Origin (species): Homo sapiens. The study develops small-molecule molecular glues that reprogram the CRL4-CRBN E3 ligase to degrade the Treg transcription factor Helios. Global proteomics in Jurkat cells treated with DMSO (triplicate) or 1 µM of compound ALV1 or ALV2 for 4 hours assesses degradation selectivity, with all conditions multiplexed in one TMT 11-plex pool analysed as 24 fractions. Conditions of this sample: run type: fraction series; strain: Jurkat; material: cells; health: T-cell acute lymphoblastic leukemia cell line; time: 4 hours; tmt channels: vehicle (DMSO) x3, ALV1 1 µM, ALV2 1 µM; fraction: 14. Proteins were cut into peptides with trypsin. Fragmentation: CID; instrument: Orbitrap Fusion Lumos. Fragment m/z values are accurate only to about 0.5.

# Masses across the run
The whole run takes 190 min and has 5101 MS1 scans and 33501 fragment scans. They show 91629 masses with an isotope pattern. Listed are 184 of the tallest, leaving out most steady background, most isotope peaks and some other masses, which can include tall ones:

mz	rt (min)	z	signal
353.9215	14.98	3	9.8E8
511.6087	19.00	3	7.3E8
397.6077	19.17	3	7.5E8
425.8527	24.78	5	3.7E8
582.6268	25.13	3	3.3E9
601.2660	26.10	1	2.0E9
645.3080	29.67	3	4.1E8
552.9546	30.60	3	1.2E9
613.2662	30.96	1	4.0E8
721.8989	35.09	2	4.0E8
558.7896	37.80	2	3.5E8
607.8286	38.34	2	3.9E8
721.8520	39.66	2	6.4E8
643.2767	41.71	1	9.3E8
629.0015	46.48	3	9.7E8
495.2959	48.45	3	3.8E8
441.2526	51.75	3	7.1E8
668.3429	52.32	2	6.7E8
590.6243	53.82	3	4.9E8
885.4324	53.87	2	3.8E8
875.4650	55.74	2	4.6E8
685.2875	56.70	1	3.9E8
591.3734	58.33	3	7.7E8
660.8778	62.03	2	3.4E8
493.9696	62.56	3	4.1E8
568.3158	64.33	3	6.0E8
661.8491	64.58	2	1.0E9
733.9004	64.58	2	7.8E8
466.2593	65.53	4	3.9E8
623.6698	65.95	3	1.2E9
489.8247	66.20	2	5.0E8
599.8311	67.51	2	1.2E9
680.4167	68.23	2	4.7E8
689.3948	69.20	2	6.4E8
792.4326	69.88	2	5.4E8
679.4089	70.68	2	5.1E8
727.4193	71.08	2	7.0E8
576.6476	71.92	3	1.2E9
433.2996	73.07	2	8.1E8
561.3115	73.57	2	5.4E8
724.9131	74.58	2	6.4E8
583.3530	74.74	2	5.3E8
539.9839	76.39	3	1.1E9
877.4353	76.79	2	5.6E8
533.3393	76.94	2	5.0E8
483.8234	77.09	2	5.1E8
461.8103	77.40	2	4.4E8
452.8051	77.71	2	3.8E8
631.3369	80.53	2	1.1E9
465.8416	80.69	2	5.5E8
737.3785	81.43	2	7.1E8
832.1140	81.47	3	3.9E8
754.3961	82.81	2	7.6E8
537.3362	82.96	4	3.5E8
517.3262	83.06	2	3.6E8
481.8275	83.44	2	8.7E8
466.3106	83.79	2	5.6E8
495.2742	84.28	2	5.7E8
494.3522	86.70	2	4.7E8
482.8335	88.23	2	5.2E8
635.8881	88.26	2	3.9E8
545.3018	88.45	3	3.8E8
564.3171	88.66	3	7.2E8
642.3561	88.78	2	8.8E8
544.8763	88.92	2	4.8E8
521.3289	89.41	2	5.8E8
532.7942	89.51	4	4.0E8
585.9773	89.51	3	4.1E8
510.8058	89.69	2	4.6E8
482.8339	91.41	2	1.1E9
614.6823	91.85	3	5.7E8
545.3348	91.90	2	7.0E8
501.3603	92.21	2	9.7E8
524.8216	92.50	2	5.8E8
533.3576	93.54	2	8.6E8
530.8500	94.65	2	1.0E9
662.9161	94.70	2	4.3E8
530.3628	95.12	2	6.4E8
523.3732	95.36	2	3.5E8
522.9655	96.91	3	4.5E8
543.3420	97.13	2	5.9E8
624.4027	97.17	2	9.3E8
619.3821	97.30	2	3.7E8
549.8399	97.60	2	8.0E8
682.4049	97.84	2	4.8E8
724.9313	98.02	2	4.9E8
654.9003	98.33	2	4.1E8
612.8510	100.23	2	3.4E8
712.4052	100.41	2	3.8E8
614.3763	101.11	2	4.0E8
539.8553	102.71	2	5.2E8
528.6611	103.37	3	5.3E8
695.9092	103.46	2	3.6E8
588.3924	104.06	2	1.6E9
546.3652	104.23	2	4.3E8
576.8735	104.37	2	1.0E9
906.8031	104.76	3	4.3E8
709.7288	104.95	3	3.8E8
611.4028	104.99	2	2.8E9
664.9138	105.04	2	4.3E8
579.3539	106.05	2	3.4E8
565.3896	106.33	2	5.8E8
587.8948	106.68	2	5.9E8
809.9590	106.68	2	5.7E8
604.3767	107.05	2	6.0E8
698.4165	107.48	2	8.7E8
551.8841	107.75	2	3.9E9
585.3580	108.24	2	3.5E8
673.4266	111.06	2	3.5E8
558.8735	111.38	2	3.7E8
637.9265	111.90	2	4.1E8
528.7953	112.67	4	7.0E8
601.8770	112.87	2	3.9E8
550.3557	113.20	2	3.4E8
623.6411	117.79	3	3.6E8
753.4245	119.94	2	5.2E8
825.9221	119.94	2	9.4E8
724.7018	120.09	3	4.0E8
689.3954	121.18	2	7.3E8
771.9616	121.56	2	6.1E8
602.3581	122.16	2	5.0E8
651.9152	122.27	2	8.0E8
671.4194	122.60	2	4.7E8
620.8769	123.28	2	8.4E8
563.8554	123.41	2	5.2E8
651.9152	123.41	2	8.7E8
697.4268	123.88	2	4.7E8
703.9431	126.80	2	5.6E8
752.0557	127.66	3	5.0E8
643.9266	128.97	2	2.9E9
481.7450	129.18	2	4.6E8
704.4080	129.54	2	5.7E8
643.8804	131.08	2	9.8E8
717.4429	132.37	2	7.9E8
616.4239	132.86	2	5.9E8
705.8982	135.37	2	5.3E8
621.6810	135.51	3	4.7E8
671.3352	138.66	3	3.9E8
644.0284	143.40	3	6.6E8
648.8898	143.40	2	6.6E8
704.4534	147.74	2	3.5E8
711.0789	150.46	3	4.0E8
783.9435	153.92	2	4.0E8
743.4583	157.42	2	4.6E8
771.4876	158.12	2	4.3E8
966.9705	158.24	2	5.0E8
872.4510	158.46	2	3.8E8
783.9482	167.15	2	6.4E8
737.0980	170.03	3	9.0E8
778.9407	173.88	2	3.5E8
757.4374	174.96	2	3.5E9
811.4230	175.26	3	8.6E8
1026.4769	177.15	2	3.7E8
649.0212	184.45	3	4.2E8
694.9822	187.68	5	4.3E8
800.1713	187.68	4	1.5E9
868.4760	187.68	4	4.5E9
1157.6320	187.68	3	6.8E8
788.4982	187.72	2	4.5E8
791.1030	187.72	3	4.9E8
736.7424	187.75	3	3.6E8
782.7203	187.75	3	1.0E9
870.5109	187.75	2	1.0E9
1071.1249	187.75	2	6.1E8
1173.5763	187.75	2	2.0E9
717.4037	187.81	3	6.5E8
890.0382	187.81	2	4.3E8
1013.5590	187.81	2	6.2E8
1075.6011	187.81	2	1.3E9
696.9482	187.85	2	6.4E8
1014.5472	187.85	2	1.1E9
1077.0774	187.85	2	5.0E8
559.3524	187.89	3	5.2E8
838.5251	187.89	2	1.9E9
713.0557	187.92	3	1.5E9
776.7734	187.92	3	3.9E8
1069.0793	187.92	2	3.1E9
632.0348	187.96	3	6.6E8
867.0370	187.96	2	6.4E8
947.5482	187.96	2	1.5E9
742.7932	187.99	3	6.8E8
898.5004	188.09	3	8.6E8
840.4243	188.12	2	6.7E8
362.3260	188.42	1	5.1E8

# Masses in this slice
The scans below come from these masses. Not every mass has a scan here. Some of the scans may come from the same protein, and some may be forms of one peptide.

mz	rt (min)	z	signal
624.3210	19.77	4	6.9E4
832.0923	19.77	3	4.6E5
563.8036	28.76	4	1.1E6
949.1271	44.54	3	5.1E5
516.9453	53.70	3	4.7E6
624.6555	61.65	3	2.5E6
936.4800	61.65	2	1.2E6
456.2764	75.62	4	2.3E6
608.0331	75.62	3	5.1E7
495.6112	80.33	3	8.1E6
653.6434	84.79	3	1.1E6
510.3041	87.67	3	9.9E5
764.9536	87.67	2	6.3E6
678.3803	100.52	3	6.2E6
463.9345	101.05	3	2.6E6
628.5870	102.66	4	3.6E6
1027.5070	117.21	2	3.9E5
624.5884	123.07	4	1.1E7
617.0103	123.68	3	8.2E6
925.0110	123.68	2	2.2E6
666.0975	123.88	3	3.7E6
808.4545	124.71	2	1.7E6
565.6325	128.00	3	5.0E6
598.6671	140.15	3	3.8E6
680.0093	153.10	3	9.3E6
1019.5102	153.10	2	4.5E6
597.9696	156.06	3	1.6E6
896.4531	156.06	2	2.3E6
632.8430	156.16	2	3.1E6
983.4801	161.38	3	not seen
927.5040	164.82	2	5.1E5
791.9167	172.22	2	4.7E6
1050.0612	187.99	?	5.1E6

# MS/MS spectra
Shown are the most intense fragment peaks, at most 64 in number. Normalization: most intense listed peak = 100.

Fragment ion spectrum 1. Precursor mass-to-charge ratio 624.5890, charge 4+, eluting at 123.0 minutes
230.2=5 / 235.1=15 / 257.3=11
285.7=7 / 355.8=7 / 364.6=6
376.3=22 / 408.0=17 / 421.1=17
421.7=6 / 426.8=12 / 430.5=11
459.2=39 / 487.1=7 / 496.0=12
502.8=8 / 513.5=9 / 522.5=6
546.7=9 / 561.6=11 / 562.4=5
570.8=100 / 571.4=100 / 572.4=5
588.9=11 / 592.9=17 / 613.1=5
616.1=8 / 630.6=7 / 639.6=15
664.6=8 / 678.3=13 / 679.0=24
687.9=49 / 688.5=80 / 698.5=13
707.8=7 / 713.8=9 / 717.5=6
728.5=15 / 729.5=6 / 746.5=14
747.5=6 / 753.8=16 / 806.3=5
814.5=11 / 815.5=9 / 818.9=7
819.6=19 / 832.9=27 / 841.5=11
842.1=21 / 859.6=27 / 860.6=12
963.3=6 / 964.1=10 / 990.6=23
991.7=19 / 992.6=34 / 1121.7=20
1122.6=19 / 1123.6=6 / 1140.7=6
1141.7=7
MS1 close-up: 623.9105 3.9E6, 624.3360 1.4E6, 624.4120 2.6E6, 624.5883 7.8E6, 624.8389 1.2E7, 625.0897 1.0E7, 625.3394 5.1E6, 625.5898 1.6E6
Ions assigned: 376.3 -> y1 | 513.5 -> y2 | 257.3 -> y2++ | 285.7 -> y3++ | 717.5 -> y4 | 814.5 -> y5 | 408.0 -> y5++ | 522.5 -> y8++ | 1140.7 -> y9 | 570.8 -> y9++ | 639.6 -> y10++ | 426.8 -> y10+++ | 687.9 -> y11++ | 459.2 -> y11+++ | 502.8 -> y12+++ | 818.9 -> y13++ | 546.7 -> y13+++ | 613.1 -> y15+++ | 746.5 -> b5 | 859.6 -> b6 | 430.5 -> b6++ | 990.6 -> b7 | 1121.7 -> b8 | 678.3 -> b10++ | 841.5 -> b14++ | 728.5 -> b5-H2O | 753.8 -> y12++ or b12-H2O++ | 747.5 -> b5 M+1 | 860.6 -> b6 M+1
Match: (tmt)-QTLSSIMMPHPASAPFGHK(tmt), 99%
Protein: Mediator of RNA polymerase II transcription subunit 17 (MED17, Q9NVC6)

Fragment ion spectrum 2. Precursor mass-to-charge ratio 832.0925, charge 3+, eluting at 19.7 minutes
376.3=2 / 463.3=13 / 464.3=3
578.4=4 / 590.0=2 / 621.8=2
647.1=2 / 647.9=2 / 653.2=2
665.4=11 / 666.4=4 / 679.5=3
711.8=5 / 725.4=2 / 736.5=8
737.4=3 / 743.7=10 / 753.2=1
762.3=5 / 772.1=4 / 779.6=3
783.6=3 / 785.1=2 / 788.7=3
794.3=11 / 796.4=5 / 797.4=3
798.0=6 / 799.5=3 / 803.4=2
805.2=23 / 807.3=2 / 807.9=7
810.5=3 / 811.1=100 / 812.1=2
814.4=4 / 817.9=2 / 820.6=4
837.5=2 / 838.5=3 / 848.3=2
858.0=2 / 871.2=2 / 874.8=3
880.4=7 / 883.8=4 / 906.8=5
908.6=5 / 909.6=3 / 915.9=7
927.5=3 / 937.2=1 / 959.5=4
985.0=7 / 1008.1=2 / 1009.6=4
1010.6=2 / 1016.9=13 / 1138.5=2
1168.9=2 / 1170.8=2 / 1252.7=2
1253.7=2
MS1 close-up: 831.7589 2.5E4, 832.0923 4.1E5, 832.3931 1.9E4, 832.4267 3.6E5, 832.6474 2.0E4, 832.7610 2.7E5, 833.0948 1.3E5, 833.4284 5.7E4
Ions assigned: 463.3 -> y2 | 578.4 -> y3 | 665.4 -> y4 | 736.5 -> y5 | 908.6 -> y7 | 1009.6 -> y8 | 743.7 -> b11++ | 794.3 -> b12++ | 1016.9 -> b17++ | 464.3 -> y2 M+1 | 666.4 -> y4 M+1 | 737.4 -> y5 M+1 | 909.6 -> y7 M+1 | 1010.6 -> y8 M+1
Match: (tmt)-M(ox)RPNSNTPVNETATASDSK(tmt), 99%
Protein: Zinc finger protein 609 (ZNF609, O15014)

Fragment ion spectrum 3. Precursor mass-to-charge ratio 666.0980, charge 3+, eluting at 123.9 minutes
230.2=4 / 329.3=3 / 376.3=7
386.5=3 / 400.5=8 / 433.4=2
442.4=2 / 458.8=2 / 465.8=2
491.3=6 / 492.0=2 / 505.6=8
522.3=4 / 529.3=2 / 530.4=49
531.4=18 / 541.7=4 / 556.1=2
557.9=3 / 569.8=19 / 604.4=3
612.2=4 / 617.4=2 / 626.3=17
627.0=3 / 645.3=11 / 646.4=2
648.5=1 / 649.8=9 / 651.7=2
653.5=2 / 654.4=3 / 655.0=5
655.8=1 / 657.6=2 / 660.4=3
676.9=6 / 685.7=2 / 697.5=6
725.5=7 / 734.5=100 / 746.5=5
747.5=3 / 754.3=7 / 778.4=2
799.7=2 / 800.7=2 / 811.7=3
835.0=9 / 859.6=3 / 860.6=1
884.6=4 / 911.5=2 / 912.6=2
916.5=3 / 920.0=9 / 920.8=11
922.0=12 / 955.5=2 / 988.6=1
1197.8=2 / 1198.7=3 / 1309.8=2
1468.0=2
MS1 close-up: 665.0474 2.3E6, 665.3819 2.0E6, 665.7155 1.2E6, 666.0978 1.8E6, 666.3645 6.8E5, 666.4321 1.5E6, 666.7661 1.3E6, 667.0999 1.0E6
Ions assigned: 376.3 -> y1 | 433.4 -> y2 | 530.4 -> y3 | 645.3 -> y4 | 746.5 -> y5 | 859.6 -> y6 | 1197.8 -> y9 | 835.0 -> y11++ | 329.3 -> b1 | 799.7 -> b3 | 400.5 -> b3++ | 505.6 -> b5++ | 569.8 -> b6++ | 626.3 -> b7++ | 734.5 -> b9++ | 660.4 -> p-H2O+++ | 531.4 -> y3 M+1 | 646.4 -> y4 M+1 | 747.5 -> y5 M+1 | 800.7 -> b3 M+1 | 860.6 -> y6 M+1
Match: (tmt)-VLK(tmt)PIQLTDPGK(tmt), 99%
Protein: RNA 3'-terminal phosphate cyclase-like protein (RCL1, Q9Y2P8)

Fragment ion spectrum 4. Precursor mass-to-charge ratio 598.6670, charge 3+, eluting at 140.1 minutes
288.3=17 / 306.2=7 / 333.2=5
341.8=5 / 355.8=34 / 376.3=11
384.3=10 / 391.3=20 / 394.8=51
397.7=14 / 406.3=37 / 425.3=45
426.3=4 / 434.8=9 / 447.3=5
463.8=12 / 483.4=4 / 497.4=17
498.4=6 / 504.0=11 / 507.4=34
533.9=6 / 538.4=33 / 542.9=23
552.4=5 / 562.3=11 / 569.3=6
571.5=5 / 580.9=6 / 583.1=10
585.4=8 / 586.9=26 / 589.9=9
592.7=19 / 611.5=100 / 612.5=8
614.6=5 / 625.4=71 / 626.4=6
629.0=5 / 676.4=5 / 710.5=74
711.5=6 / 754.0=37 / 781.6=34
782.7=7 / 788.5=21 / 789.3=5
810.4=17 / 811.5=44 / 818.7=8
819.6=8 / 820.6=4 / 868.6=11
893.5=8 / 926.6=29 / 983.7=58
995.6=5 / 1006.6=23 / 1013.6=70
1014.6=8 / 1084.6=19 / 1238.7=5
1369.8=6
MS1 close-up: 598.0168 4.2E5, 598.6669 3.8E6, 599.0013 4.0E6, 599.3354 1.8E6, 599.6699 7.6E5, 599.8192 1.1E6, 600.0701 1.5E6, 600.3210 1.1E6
Ions assigned: 288.3 -> y2 | 425.3 -> y3 | 538.4 -> y4 | 625.4 -> y5 | 811.5 -> y6 | 406.3 -> y6++ | 926.6 -> y7 | 463.8 -> y7++ | 1013.6 -> y8 | 507.4 -> y8++ | 1084.6 -> y9 | 542.9 -> y9++ | 384.3 -> b2 | 497.4 -> b3 | 611.5 -> b4 | 710.5 -> b5 | 355.8 -> b5++ | 781.6 -> b6 | 391.3 -> b6++ | 868.6 -> b7 | 434.8 -> b7++ | 983.7 -> b8 | 585.4 -> b9++ | 629.0 -> b10++ | 1369.8 -> b11 | 754.0 -> b12++ | 810.4 -> b13++ | 995.6 -> y8-H2O | 533.9 -> y9-H2O++ | 483.4 -> b8-H2O++ | 1238.7 -> b10-H2O | 676.4 -> b11-H2O++ | 426.3 -> y3 M+1 | 612.5 -> b4 M+1 | 626.4 -> y5 M+1 | 711.5 -> b5 M+1 | 782.7 -> b6 M+1 | 1014.6 -> y8 M+1
Match: (tmt)-PGINVASDWSIHLR, 90%

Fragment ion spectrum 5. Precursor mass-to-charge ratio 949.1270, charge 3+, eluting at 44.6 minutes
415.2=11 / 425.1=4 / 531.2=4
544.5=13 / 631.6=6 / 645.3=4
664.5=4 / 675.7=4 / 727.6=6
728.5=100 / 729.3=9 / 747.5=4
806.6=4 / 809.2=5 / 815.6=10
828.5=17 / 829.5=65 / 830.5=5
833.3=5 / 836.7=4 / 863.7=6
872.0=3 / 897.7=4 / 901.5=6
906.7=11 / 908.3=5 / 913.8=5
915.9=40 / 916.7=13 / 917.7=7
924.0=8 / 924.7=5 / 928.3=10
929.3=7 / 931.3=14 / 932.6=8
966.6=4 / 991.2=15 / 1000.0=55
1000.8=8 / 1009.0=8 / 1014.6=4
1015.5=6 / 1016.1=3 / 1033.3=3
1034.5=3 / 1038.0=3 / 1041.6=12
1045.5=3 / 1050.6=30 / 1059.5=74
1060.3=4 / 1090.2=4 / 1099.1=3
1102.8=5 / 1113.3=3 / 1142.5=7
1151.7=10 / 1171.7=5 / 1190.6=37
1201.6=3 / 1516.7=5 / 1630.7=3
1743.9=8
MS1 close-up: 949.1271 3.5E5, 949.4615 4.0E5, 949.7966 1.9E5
Ions assigned: 544.5 -> y3 | 631.6 -> y4 | 728.5 -> y5 | 829.5 -> y6 | 415.2 -> y6++ | 1102.8 -> y9 | 828.5 -> y14++ | 906.7 -> y15++ | 1014.6 -> y17++ | 531.2 -> b5 | 747.5 -> b7 | 1034.5 -> b10 | 1190.6 -> b11 | 1516.7 -> b14 | 815.6 -> b15++ | 1743.9 -> b16 | 915.9 -> b17++ | 1009.0 -> b19++ | 1059.5 -> b20++ | 1151.7 -> b22++ | 897.7 -> y15-H2O++ | 806.6 -> b15-H2O++ | 1000.0 -> b19-H2O++ | 1099.1 -> b21-H2O++ | 830.5 -> y6 M+1
Match: (ac)-GSEQSSEAESRPNDLNSSVTPSPAK(tmt), 99%
Protein: BLOC-1-related complex subunit 5 (BORCS5, Q969J3)

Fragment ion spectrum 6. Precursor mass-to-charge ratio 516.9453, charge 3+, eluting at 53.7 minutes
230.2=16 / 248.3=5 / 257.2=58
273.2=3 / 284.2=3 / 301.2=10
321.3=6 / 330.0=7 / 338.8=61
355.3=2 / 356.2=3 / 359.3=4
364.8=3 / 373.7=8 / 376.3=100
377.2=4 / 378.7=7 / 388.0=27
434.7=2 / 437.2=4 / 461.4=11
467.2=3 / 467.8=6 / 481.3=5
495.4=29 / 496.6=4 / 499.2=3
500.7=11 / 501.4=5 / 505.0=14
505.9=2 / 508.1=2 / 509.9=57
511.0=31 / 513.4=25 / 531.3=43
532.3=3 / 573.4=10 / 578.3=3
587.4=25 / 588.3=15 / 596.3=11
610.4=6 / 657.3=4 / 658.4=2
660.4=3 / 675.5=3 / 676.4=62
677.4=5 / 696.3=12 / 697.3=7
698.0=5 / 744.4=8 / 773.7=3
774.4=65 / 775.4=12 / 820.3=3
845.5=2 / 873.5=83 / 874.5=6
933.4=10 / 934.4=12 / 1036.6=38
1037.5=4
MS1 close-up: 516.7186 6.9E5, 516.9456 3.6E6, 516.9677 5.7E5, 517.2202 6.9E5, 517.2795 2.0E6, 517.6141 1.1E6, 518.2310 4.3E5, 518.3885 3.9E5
Ions assigned: 376.3 -> y1 | 513.4 -> y2 | 257.2 -> y2++ | 676.4 -> y3 | 338.8 -> y3++ | 481.3 -> y5++ | 509.9 -> y6++ | 596.3 -> y8++ | 531.3 -> b3 | 774.4 -> b5 | 388.0 -> b5++ | 873.5 -> b6 | 437.2 -> b6++ | 1036.6 -> b7 | 587.4 -> b8++ | 495.4 -> y2-H2O | 377.2 -> y1 M+1 | 496.6 -> y2-H2O M+1 | 532.3 -> b3 M+1 | 677.4 -> y3 M+1 | 775.4 -> b5 M+1 | 874.5 -> b6 M+1 | 1037.5 -> b7 M+1
Match: (tmt)-EGDGWVYHK(tmt), 99%
Protein: Oxysterol-binding protein-related protein 11 (OSBPL11, Q9BXB4)

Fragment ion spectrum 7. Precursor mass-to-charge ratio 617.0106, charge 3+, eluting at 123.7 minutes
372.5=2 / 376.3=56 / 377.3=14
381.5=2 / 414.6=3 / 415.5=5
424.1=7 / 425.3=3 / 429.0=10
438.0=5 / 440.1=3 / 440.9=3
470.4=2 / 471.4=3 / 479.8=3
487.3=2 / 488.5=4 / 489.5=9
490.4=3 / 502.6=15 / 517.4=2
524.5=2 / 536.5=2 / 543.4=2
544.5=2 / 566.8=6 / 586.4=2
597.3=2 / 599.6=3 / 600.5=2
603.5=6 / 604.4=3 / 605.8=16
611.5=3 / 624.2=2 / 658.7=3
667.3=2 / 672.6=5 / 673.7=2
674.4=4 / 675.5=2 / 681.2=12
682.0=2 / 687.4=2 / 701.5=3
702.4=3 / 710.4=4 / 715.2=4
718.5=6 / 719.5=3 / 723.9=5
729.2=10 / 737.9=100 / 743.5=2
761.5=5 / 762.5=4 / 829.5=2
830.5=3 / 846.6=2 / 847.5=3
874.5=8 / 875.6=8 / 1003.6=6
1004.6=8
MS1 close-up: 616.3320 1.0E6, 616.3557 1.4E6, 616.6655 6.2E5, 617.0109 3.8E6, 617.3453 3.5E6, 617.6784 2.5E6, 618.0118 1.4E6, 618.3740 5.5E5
Ions assigned: 376.3 -> y1 | 489.5 -> y2 | 603.5 -> y3 | 846.6 -> y5 | 543.4 -> b3 | 674.4 -> b4 | 761.5 -> b5 | 874.5 -> b6 | 1003.6 -> b7 | 502.6 -> b7++ | 681.2 -> b10++ | 471.4 -> y2-H2O | 586.4 -> y3-NH3 | 829.5 -> y5-NH3 | 429.0 -> b6-H2O++ | 377.3 -> y1 M+1 | 490.4 -> y2 M+1 | 675.5 -> b4 M+1
Match: (tmt)-LAEMSLEQDNIK(tmt), 99%
Protein: General transcription factor 3C polypeptide 3 (GTF3C3, Q9Y5Q9)

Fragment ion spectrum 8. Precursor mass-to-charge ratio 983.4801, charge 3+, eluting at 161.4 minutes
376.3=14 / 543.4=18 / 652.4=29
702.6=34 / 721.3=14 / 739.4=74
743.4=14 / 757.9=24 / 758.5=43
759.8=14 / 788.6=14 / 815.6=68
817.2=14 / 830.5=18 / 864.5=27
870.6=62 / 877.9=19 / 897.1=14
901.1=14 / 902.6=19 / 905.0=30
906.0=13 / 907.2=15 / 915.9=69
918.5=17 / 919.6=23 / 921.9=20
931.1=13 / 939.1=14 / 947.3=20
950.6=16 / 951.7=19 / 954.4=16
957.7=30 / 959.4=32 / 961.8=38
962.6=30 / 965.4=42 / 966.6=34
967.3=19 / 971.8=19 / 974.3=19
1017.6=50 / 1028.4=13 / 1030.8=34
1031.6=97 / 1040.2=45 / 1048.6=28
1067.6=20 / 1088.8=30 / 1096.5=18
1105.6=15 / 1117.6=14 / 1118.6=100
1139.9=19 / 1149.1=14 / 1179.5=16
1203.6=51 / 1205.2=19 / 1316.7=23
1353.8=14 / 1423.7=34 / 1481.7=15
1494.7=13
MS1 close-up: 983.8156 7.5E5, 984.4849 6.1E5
Ions assigned: 376.3 -> y1 | 652.4 -> y3 | 739.4 -> y4 | 870.6 -> y5 | 1017.6 -> y6 | 1203.6 -> y8 | 1316.7 -> y9 | 759.8 -> y11++ | 915.9 -> y14++ | 959.4 -> y15++ | 1067.6 -> y17++ | 815.6 -> b6 | 902.6 -> b7 | 1031.6 -> b8 | 1118.6 -> b9 | 817.2 -> b14++ | 931.1 -> b16++ | 1040.2 -> b18++ | 1105.6 -> b19++ | 1149.1 -> b20++ | 907.2 -> y14-H2O++ | 950.6 -> y15-H2O++ | 864.5 -> b15-H2O++ | 957.7 -> b17-H2O++ | 702.6 -> b5 or y10++
Match: (tmt)-ASSQVLSESPSQDSLDAFMSEM(ox)K(tmt), 99%
Protein: Kanadaptin (SLC4A1AP, Q9BWU0)

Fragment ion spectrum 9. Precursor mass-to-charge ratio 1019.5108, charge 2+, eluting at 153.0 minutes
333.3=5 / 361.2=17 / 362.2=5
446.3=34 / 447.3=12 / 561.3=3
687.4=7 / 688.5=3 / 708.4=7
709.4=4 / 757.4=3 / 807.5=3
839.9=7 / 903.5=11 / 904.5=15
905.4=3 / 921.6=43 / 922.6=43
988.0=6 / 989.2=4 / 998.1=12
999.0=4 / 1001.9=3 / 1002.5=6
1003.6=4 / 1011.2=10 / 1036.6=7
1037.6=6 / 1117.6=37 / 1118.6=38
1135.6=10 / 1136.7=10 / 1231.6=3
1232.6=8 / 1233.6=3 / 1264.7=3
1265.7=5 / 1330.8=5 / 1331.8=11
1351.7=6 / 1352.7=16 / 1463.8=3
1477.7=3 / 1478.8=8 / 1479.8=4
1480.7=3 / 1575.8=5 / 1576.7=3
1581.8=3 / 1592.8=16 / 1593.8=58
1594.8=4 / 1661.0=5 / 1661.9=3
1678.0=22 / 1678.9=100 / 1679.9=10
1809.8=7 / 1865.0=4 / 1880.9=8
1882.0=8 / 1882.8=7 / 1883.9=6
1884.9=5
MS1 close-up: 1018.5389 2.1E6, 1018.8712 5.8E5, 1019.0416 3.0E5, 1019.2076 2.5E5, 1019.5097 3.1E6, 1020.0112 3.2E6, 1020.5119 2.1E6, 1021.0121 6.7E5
Ions assigned: 446.3 -> y4 | 561.3 -> y5 | 708.4 -> y6 | 807.5 -> y7 | 921.6 -> y8 | 1036.6 -> y9 | 1135.6 -> y10 | 1264.7 -> y11 | 1351.7 -> y12 | 1678.0 -> y15 | 361.2 -> b1 | 687.4 -> b4 | 903.5 -> b6 | 1002.5 -> b7 | 1117.6 -> b8 | 1231.6 -> b9 | 1330.8 -> b10 | 1477.7 -> b11 | 1592.8 -> b12 | 904.5 -> y8-NH3 | 1118.6 -> y10-NH3 | 1661.0 -> y15-NH3 | 757.4 -> b5-NH3 | 1575.8 -> b12-NH3 | 333.3 -> a1 | 362.2 -> b1 M+1 | 447.3 -> y4 M+1 | 688.5 -> b4 M+1 | 709.4 -> y6 M+1 | 905.4 -> y8-NH3 M+1 | 1003.6 -> b7 M+1 | 1576.7 -> b12-NH3 M+1 | 1661.9 -> y15-NH3 M+1
Match: (tmt)-MPTQSEVDNVFDTGLR, 99%
Protein: Autophagy-related protein 101 (ATG101, Q9BSB4)

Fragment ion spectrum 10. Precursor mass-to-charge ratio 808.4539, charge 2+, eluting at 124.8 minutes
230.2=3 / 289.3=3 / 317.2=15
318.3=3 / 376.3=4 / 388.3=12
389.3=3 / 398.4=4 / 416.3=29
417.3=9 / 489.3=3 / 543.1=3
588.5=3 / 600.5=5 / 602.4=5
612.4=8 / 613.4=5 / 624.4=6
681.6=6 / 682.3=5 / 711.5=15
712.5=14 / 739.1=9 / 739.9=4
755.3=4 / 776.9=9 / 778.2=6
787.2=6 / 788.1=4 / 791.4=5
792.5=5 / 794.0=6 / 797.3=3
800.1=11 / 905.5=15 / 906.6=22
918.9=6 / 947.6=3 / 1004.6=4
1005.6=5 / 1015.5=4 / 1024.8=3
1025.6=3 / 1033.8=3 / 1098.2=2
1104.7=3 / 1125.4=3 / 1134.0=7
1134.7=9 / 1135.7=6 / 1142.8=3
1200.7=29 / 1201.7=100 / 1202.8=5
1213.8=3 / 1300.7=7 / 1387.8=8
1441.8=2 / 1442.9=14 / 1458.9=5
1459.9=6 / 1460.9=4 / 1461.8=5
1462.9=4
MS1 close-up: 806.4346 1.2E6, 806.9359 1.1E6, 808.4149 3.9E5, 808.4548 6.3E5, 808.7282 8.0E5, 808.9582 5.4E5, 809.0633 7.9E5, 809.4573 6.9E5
Ions assigned: 905.5 -> y8 | 1004.6 -> y9 | 1200.7 -> y11 | 317.2 -> b1 | 416.3 -> b2 | 612.4 -> b4 | 711.5 -> b5 | 1441.8 -> b12 | 791.4 -> y7-NH3 | 398.4 -> b2-H2O | 289.3 -> a1 | 388.3 -> a2 | 417.3 -> b2 M+1
Match: (tmt)-SVPVVPSFVANDR, 90%
Protein: E3 ubiquitin-protein ligase TTC3 (TTC3, P53804)

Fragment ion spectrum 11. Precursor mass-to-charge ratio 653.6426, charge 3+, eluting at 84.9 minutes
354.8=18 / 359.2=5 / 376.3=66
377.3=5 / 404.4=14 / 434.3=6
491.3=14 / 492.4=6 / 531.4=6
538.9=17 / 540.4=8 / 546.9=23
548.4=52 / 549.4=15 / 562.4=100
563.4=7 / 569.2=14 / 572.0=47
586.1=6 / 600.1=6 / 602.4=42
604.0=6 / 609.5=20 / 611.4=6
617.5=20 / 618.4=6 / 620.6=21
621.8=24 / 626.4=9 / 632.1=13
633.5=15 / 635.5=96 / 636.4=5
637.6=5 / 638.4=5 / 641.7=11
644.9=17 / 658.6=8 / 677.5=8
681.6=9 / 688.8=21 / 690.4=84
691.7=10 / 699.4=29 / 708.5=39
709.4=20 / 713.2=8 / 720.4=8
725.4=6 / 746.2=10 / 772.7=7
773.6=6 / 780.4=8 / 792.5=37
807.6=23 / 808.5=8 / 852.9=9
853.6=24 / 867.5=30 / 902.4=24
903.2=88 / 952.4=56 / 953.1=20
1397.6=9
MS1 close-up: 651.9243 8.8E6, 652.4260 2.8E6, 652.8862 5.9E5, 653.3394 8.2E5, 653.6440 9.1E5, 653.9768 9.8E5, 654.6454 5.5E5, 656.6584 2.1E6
Ions assigned: 376.3 -> y1 | 562.4 -> y2 | 633.5 -> y3 | 720.4 -> y4 | 546.9 -> y7++ | 359.2 -> b1 | 780.4 -> b4 | 867.5 -> b5 | 434.3 -> b5++ | 540.4 -> b7++ | 620.6 -> b8++ | 1397.6 -> b10 | 699.4 -> b10++ | 792.5 -> b11++ | 531.4 -> b7-H2O++ | 611.4 -> b8-H2O++ | 690.4 -> b10-H2O++ | 377.3 -> y1 M+1 | 563.4 -> y2 M+1
Match: (tmt)-EFC(cam)NSPDC(cam)SAWK(tmt), 99%
Protein: Nuclear envelope integral membrane protein 1 (NEMP1, O14524)

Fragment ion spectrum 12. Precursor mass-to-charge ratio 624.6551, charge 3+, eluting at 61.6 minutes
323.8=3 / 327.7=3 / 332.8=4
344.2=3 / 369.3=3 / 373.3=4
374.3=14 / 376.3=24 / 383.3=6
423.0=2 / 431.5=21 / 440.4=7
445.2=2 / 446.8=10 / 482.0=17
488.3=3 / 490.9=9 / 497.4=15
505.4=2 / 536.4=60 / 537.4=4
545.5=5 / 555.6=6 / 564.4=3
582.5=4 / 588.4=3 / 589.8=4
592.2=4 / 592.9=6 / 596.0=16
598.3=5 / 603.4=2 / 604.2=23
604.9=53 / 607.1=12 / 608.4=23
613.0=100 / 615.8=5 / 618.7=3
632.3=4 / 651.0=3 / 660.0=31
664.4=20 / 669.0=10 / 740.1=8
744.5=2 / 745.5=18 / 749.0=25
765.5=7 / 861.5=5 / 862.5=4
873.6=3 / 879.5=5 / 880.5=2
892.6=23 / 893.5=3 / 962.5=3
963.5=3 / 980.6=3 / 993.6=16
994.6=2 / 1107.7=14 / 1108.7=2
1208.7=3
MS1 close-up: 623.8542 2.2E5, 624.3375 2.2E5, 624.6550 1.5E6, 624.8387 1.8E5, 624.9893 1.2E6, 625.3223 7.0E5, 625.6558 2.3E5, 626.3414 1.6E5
Ions assigned: 376.3 -> y1 | 536.4 -> y2 | 664.4 -> y3 | 332.8 -> y3++ | 765.5 -> y4 | 383.3 -> y4++ | 879.5 -> y5 | 440.4 -> y5++ | 980.6 -> y6 | 490.9 -> y6++ | 564.4 -> y7++ | 344.2 -> b1 | 632.3 -> b3 | 745.5 -> b4 | 892.6 -> b5 | 446.8 -> b5++ | 993.6 -> b6 | 497.4 -> b6++ | 1107.7 -> b7 | 1208.7 -> b8 | 604.9 -> b8++ | 669.0 -> b9++ | 749.0 -> b10++ | 861.5 -> y5-H2O | 431.5 -> y5-H2O++ | 962.5 -> y6-H2O | 963.5 -> y6-NH3 | 482.0 -> y6-H2O++ | 488.3 -> b6-H2O++ | 596.0 -> b8-H2O++ | 660.0 -> b9-H2O++ | 537.4 -> y2 M+1 | 880.5 -> y5 M+1 | 893.5 -> b5 M+1 | 994.6 -> b6 M+1 | 1108.7 -> b7 M+1
Match: (tmt)-NQC(cam)LFTNTQC(cam)K(tmt), 99%
Protein: Zinc finger protein 346 (ZNF346, Q9UL40)

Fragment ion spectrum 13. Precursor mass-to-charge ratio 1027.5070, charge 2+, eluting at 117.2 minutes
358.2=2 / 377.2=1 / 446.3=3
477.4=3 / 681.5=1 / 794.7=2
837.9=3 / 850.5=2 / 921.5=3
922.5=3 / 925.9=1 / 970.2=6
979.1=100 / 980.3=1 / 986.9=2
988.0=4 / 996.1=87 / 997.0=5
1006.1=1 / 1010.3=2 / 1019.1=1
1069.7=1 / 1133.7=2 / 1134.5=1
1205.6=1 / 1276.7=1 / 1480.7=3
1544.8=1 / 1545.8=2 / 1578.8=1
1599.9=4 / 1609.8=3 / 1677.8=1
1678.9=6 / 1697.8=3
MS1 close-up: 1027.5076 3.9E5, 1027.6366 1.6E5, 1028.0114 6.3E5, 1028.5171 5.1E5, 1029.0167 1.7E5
Ions assigned: 921.5 -> y8 | 1133.7 -> b8 | 1134.5 -> b8 M+1
Match: (tmt)-M(ox)PTQSEVDNVFDTGLR, 60% / none of these, 40%
Protein: Autophagy-related protein 101 (ATG101, Q9BSB4), if the peptide is right

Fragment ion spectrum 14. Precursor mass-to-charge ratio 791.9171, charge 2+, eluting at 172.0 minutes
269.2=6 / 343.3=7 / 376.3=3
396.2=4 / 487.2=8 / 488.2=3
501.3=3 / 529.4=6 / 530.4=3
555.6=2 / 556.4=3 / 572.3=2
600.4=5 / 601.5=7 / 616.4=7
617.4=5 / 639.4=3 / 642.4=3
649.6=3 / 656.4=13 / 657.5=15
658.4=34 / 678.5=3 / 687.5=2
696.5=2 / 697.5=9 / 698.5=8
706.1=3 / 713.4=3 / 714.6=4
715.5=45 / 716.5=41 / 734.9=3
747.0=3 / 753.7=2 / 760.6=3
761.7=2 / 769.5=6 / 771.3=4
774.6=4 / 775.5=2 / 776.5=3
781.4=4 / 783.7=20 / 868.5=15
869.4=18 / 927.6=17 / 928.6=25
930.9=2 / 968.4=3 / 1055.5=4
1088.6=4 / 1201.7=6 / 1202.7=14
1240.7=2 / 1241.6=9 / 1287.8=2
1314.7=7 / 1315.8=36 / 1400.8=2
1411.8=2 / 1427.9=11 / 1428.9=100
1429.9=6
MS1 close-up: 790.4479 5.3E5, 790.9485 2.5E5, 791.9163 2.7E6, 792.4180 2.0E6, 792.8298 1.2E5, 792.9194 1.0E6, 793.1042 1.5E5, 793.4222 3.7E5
Ions assigned: 269.2 -> y2 | 656.4 -> y5 | 868.5 -> y7 | 1240.7 -> y10 | 343.3 -> b1 | 529.4 -> b2 | 616.4 -> b3 | 715.5 -> b4 | 927.6 -> b6 | 1201.7 -> b8 | 1314.7 -> b9 | 1427.9 -> b10 | 639.4 -> y5-NH3 | 697.5 -> b4-H2O | 501.3 -> a2 | 687.5 -> a4 | 530.4 -> b2 M+1
Match: (tmt)-LWSVPDC(cam)NLLH, 99%
Protein: U4/U6 small nuclear ribonucleoprotein Prp4 (PRPF4, O43172)

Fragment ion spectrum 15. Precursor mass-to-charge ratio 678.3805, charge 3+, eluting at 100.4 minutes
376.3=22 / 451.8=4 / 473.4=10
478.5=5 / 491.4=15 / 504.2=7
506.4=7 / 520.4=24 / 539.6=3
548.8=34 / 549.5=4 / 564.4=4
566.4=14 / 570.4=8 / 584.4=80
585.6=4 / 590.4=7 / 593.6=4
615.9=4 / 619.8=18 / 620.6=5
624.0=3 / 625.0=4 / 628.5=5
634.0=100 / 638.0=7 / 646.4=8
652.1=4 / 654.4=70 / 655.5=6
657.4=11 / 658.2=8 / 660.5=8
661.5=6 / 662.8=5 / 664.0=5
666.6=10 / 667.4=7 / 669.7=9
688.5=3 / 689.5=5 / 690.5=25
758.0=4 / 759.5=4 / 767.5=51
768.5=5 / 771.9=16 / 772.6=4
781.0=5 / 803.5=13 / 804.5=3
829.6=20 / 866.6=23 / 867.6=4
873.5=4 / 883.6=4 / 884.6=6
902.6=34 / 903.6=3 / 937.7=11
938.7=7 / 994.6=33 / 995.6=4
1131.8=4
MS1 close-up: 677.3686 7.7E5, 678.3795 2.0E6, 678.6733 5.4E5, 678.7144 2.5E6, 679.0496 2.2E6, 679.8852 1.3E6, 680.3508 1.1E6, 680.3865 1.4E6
Ions assigned: 376.3 -> y1 | 491.4 -> y2 | 654.4 -> y3 | 767.5 -> y4 | 866.6 -> y5 | 937.7 -> y6 | 994.6 -> y7 | 1131.8 -> y8 | 566.4 -> y8++ | 615.9 -> y9++ | 590.4 -> b3 | 689.5 -> b4 | 803.5 -> b5 | 902.6 -> b6 | 520.4 -> b7++ | 548.8 -> b8++ | 584.4 -> b9++ | 634.0 -> b10++ | 690.5 -> b11++ | 771.9 -> b12++ | 829.6 -> b13++ | 473.4 -> y2-H2O | 884.6 -> b6-H2O | 655.5 -> y3 M+1 | 768.5 -> y4 M+1 | 804.5 -> b5 M+1 | 867.6 -> y5 M+1 | 903.6 -> b6 M+1 | 938.7 -> y6 M+1 | 995.6 -> y7 M+1
Match: (tmt)-C(cam)SLVNVHGAVLYDK(tmt), 99%
Protein: Interferon-stimulated gene 20 kDa protein (ISG20, Q96AZ6)

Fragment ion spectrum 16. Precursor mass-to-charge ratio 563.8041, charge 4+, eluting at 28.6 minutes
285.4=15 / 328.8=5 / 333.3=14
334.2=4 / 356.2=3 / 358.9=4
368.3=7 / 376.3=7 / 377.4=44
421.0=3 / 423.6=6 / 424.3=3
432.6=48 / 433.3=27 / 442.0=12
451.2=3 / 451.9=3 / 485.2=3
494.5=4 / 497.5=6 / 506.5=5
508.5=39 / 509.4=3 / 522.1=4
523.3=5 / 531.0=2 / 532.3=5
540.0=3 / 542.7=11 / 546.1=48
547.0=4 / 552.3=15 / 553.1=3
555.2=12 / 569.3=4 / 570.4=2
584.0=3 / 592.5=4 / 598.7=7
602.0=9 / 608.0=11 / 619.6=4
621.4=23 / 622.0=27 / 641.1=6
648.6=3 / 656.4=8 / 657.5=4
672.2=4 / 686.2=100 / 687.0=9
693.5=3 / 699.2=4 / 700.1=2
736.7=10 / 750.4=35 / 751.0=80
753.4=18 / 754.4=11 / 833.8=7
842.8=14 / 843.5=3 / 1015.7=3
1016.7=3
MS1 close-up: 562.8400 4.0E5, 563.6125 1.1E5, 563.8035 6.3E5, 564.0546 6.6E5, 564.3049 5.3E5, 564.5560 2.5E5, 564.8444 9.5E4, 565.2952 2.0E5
Ions assigned: 333.3 -> y3 | 432.6 -> y4 | 569.3 -> y5 | 285.4 -> y5++ | 656.4 -> y6 | 753.4 -> y7 | 377.4 -> y7++ | 442.0 -> y8++ | 506.5 -> y9++ | 619.6 -> y11++ | 1015.7 -> b5 | 508.5 -> b5++ | 621.4 -> b7++ | 686.2 -> b8++ | 750.4 -> b9++ | 842.8 -> b11++ | 608.0 -> b12+++ | 552.3 -> y5-NH3 | 553.1 -> y5-NH3 M+1 | 657.5 -> y6 M+1 | 754.4 -> y7 M+1
Match: (tmt)-K(tmt)EEGLPEEEPSHVTGR, 99%
Protein: Zinc finger protein 8 (ZNF8, P17098)

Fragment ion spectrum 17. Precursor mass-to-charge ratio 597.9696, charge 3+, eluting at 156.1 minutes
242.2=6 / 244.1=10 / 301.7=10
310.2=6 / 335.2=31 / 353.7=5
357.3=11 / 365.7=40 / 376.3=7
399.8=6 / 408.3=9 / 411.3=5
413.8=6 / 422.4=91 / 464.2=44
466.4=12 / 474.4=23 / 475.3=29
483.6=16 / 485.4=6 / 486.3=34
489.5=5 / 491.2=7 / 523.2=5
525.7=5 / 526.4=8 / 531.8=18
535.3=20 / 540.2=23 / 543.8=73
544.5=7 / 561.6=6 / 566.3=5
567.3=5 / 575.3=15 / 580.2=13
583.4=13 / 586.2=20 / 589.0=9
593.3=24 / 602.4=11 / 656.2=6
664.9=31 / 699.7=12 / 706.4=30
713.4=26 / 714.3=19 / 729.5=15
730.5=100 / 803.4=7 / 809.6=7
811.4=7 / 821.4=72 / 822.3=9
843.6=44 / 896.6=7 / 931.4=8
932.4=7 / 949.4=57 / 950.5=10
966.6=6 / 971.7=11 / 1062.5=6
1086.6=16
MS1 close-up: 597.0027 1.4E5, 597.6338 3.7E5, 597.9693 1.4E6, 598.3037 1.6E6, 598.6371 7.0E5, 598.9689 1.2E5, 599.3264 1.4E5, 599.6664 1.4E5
Ions assigned: 335.2 -> y2 | 464.2 -> y3 | 593.3 -> y4 | 706.4 -> y5 | 353.7 -> y5++ | 821.4 -> y6 | 411.3 -> y6++ | 949.4 -> y7 | 475.3 -> y7++ | 1062.5 -> y8 | 531.8 -> y8++ | 474.4 -> b2 | 602.4 -> b3 | 301.7 -> b3++ | 730.5 -> b4 | 365.7 -> b4++ | 843.6 -> b5 | 422.4 -> b5++ | 971.7 -> b6 | 486.3 -> b6++ | 1086.6 -> b7 | 543.8 -> b7++ | 664.9 -> b9++ | 729.5 -> b10++ | 809.6 -> b11++ | 575.3 -> y4-H2O | 803.4 -> y6-H2O | 931.4 -> y7-H2O | 466.4 -> y7-H2O++ | 713.4 -> b4-NH3 | 822.3 -> y6 M+1 | 950.5 -> y7 M+1
Match: (tmt)-LMQQLQDLEEC(cam)R, 99%
Protein: Protein LZIC (LZIC, Q8WZA0)

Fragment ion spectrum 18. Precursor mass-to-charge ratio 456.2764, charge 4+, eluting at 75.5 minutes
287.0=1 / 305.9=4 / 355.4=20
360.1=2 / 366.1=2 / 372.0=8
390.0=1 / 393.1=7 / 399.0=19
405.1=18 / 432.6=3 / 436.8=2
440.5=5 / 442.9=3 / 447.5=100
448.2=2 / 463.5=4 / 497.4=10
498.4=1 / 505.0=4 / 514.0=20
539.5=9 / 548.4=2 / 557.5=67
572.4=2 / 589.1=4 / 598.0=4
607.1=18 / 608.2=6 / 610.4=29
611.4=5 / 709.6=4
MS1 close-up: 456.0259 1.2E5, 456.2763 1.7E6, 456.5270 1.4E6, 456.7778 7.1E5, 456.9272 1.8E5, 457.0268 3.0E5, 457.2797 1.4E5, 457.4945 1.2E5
Ions assigned: 463.5 -> y6++ | 372.0 -> y8+++ | 607.1 -> y9++ | 405.1 -> y9+++ | 497.4 -> b3 | 610.4 -> b4 | 440.5 -> b7-H2O++ | 355.4 -> y4++ or b5++ | 399.0 -> b6++ or y5++ | 514.0 -> y7++ or b8++ | 557.5 -> y8++ or b9++ | 498.4 -> b3 M+1 | 611.4 -> b4 M+1
Match: (tmt)-GPLLVSTESHPVK(tmt), 99%
Protein: Ribosomal RNA-processing protein 7 homolog A (RRP7A, Q9Y3A4)

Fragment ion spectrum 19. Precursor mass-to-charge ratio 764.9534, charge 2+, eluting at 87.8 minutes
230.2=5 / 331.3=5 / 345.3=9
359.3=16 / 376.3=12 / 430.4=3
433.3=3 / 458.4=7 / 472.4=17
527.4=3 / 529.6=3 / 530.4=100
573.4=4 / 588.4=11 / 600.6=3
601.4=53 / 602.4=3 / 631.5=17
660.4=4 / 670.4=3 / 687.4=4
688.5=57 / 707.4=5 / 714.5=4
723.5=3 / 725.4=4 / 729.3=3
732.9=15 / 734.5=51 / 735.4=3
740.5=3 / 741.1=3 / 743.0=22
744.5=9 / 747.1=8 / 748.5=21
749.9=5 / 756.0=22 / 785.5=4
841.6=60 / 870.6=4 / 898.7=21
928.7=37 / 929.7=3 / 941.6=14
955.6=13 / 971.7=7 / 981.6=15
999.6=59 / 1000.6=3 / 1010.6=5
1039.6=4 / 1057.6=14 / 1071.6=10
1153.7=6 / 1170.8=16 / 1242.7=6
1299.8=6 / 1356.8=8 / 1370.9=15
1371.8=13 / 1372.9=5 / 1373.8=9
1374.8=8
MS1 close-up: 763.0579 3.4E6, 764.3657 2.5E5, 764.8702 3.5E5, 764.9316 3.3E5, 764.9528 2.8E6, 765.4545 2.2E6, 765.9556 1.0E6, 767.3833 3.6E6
Ions assigned: 376.3 -> y1 | 433.3 -> y2 | 530.4 -> y3 | 631.5 -> y4 | 744.5 -> y5 | 841.6 -> y6 | 928.7 -> y7 | 1057.6 -> y8 | 529.6 -> y8++ | 1170.8 -> y9 | 359.3 -> b1 | 472.4 -> b2 | 601.4 -> b3 | 688.5 -> b4 | 785.5 -> b5 | 898.7 -> b6 | 999.6 -> b7 | 1039.6 -> y8-H2O | 670.4 -> b4-H2O | 981.6 -> b7-H2O | 331.3 -> a1 | 573.4 -> a3 | 660.4 -> a4 | 870.6 -> a6 | 971.7 -> a7 | 756.0 -> p-H2O++ | 602.4 -> b3 M+1 | 929.7 -> y7 M+1 | 1000.6 -> b7 M+1
Match: (tmt)-ELESPLTPGK(tmt), 99%
Protein: Zinc finger protein 609 (ZNF609, O15014)

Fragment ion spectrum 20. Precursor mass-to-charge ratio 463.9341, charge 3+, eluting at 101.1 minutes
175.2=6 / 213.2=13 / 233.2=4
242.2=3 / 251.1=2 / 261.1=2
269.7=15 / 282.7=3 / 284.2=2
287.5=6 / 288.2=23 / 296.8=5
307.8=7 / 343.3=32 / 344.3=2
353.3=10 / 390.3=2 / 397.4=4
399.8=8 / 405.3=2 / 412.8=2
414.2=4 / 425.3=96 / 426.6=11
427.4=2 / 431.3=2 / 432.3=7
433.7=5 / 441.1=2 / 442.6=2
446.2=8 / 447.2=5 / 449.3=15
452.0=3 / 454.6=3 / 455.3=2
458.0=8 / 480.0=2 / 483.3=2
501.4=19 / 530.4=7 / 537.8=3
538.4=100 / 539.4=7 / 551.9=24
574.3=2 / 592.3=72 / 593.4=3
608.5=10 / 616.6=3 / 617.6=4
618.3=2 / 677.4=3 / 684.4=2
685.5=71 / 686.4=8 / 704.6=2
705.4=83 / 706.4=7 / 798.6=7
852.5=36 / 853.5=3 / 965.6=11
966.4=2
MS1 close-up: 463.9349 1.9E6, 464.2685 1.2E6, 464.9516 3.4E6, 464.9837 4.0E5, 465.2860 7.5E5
Ions assigned: 175.2 -> y1 | 288.2 -> y2 | 425.3 -> y3 | 213.2 -> y3++ | 538.4 -> y4 | 269.7 -> y4++ | 685.5 -> y5 | 343.3 -> y5++ | 798.6 -> y6 | 399.8 -> y6++ | 480.0 -> y7++ | 530.4 -> y8++ | 432.3 -> b2 | 592.3 -> b3 | 705.4 -> b4 | 353.3 -> b4++ | 852.5 -> b5 | 965.6 -> b6 | 551.9 -> b7++ | 608.5 -> b8++ | 458.0 -> p-H2O+++ | 539.4 -> y4 M+1 | 593.4 -> b3 M+1 | 686.4 -> y5 M+1 | 706.4 -> b4 M+1 | 853.5 -> b5 M+1 | 966.4 -> b6 M+1
Match: (tmt)-TTC(cam)LFLHLR, 99%
Protein: Zinc finger protein 8 (ZNF8, P17098)

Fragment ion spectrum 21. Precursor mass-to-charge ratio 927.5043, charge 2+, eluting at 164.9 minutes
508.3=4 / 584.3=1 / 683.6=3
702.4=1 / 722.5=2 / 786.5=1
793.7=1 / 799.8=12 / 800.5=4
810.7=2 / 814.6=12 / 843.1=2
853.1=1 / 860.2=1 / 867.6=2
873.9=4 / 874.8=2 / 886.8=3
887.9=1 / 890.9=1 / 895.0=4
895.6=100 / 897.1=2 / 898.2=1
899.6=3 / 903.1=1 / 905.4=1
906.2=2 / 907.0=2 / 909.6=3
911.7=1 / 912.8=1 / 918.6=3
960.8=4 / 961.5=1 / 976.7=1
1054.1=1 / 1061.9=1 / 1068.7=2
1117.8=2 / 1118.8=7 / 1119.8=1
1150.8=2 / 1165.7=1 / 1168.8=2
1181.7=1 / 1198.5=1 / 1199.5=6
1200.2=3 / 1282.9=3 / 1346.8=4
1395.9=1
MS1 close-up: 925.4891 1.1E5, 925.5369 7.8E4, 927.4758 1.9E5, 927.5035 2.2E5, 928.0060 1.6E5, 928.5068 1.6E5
Ions assigned: 1346.8 -> y12 | 508.3 -> b2 | 722.5 -> b4 | 1282.9 -> b9 | 918.6 -> p-H2O++
Match: (tmt)-YDTLAQM(ox)LTLGNIR, 90%
Protein: tRNA (adenine(58)-N(1))-methyltransferase non-catalytic subunit TRM6 (TRMT6, Q9UJA5)

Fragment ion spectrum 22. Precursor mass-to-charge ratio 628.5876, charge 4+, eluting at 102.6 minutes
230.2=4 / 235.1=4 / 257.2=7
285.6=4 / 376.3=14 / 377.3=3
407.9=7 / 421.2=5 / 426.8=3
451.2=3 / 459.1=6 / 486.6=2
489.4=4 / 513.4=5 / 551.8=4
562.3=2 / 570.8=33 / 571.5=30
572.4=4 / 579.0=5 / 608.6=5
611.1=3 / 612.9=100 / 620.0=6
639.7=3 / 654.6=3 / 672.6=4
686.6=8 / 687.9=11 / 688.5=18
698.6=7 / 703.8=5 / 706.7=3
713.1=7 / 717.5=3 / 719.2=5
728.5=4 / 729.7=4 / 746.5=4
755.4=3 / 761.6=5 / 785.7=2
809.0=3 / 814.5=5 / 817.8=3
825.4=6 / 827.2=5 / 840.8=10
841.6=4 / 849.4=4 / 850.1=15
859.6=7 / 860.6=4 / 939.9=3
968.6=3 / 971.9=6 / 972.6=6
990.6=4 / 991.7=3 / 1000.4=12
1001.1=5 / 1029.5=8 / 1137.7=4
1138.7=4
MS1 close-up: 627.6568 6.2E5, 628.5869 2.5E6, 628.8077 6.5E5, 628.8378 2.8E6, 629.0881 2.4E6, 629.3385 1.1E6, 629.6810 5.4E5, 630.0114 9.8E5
Relative to scan 1, this peptide measures about 15.99 Da heavier. Recurring here: scan 1's b6, b7, y1, y2, y4, y5, y9++ and y11++. Moved by the same mass, divided by the ion's charge: scan 1's b8 to 1137.7, b10++ to 686.6.
Ions assigned: 376.3 -> y1 | 513.4 -> y2 | 717.5 -> y4 | 814.5 -> y5 | 570.8 -> y9++ | 687.9 -> y11++ | 746.5 -> b5 | 859.6 -> b6 | 990.6 -> b7 | 1137.7 -> b8 | 686.6 -> b10++ | 1000.4 -> b17++ | 728.5 -> b5-H2O | 840.8 -> b14-H2O++ | 377.3 -> y1 M+1 | 860.6 -> b6 M+1 | 991.7 -> b7 M+1
Match: (tmt)-QTLSSIMM(ox)PHPASAPFGHK(tmt), 90% / (tmt)-QTLSSIM(ox)MPHPASAPFGHK(tmt), 5%
Protein: Mediator of RNA polymerase II transcription subunit 17 (MED17, Q9NVC6)

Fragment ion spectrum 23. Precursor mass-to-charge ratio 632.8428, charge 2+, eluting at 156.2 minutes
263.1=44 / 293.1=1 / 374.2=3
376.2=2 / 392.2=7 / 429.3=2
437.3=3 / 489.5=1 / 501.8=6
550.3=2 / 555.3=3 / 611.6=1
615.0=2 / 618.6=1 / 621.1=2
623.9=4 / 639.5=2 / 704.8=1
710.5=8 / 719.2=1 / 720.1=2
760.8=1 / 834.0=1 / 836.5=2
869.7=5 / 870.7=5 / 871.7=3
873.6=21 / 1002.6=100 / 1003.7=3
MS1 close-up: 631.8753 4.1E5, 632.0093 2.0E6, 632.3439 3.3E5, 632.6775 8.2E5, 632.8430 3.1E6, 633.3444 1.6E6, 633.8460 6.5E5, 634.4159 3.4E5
Ions assigned: 263.1 -> y2 | 392.2 -> y3 | 555.3 -> y4 | 429.3 -> b2 | 639.5 -> b4 | 710.5 -> b5 | 873.6 -> b6 | 1002.6 -> b7 | 374.2 -> y3-H2O | 623.9 -> p-H2O++ | 1003.7 -> b7 M+1
Match: (tmt)-QAPLAYEPF, 99%
Protein: General transcription factor 3C polypeptide 3 (GTF3C3, Q9Y5Q9)

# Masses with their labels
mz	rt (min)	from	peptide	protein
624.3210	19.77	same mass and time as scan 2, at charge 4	(tmt)-M(ox)RPNSNTPVNETATASDSK(tmt)	ZNF609
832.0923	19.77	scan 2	(tmt)-M(ox)RPNSNTPVNETATASDSK(tmt)	ZNF609
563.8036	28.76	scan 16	(tmt)-K(tmt)EEGLPEEEPSHVTGR	ZNF8
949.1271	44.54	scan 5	(ac)-GSEQSSEAESRPNDLNSSVTPSPAK(tmt)	BORCS5
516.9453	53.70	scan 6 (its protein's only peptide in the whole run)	(tmt)-EGDGWVYHK(tmt)	OSBPL11 (rests on one peptide)
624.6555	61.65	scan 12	(tmt)-NQC(cam)LFTNTQC(cam)K(tmt)	ZNF346
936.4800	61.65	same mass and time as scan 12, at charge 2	(tmt)-NQC(cam)LFTNTQC(cam)K(tmt)	ZNF346
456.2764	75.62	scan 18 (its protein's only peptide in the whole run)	(tmt)-GPLLVSTESHPVK(tmt)	RRP7A (rests on one peptide)
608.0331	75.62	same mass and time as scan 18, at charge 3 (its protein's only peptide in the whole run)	(tmt)-GPLLVSTESHPVK(tmt)	RRP7A (rests on one peptide)
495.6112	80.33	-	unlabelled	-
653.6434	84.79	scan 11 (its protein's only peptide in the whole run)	(tmt)-EFC(cam)NSPDC(cam)SAWK(tmt)	NEMP1 (rests on one peptide)
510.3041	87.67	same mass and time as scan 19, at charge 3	(tmt)-ELESPLTPGK(tmt)	ZNF609
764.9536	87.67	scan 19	(tmt)-ELESPLTPGK(tmt)	ZNF609
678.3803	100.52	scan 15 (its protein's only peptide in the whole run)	(tmt)-C(cam)SLVNVHGAVLYDK(tmt)	ISG20 (rests on one peptide)
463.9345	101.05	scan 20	(tmt)-TTC(cam)LFLHLR	ZNF8
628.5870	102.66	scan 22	(tmt)-QTLSSIMM(ox)PHPASAPFGHK(tmt) (site uncertain)	MED17
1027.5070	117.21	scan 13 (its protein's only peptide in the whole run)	(tmt)-M(ox)PTQSEVDNVFDTGLR (uncertain)	ATG101, if the peptide is right (rests on one peptide)
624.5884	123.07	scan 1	(tmt)-QTLSSIMMPHPASAPFGHK(tmt)	MED17
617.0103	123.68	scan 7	(tmt)-LAEMSLEQDNIK(tmt)	GTF3C3
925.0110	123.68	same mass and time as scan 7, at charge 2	(tmt)-LAEMSLEQDNIK(tmt)	GTF3C3
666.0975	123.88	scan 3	(tmt)-VLK(tmt)PIQLTDPGK(tmt)	RCL1
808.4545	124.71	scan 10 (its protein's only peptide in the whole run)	(tmt)-SVPVVPSFVANDR	TTC3 (rests on one peptide)
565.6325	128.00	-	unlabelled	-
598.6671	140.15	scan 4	(tmt)-PGINVASDWSIHLR	-
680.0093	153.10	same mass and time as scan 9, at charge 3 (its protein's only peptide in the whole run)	(tmt)-MPTQSEVDNVFDTGLR	ATG101 (rests on one peptide)
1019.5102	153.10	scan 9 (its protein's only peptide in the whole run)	(tmt)-MPTQSEVDNVFDTGLR	ATG101 (rests on one peptide)
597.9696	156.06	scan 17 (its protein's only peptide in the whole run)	(tmt)-LMQQLQDLEEC(cam)R	LZIC (rests on one peptide)
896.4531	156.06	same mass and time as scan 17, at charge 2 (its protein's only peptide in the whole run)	(tmt)-LMQQLQDLEEC(cam)R	LZIC (rests on one peptide)
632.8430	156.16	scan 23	(tmt)-QAPLAYEPF	GTF3C3
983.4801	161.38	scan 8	(tmt)-ASSQVLSESPSQDSLDAFMSEM(ox)K(tmt)	SLC4A1AP
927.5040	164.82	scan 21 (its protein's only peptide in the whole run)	(tmt)-YDTLAQM(ox)LTLGNIR	TRMT6 (rests on one peptide)
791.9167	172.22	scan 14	(tmt)-LWSVPDC(cam)NLLH	PRPF4
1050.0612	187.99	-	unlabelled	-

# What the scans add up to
- Scans 2 and 19: 2 peptides of Zinc finger protein 609 (ZNF609, O15014). These scans cover residues 375-393 and 740-749 of its 1411 residues.
- Scans 7 and 23: 2 peptides of General transcription factor 3C polypeptide 3 (GTF3C3, Q9Y5Q9). These scans cover residues 178-186 and 223-234 of its 886 residues.
- Scans 16 and 20: 2 peptides of Zinc finger protein 8 (ZNF8, P17098). These scans cover residues 109-124 and 381-389 of its 575 residues.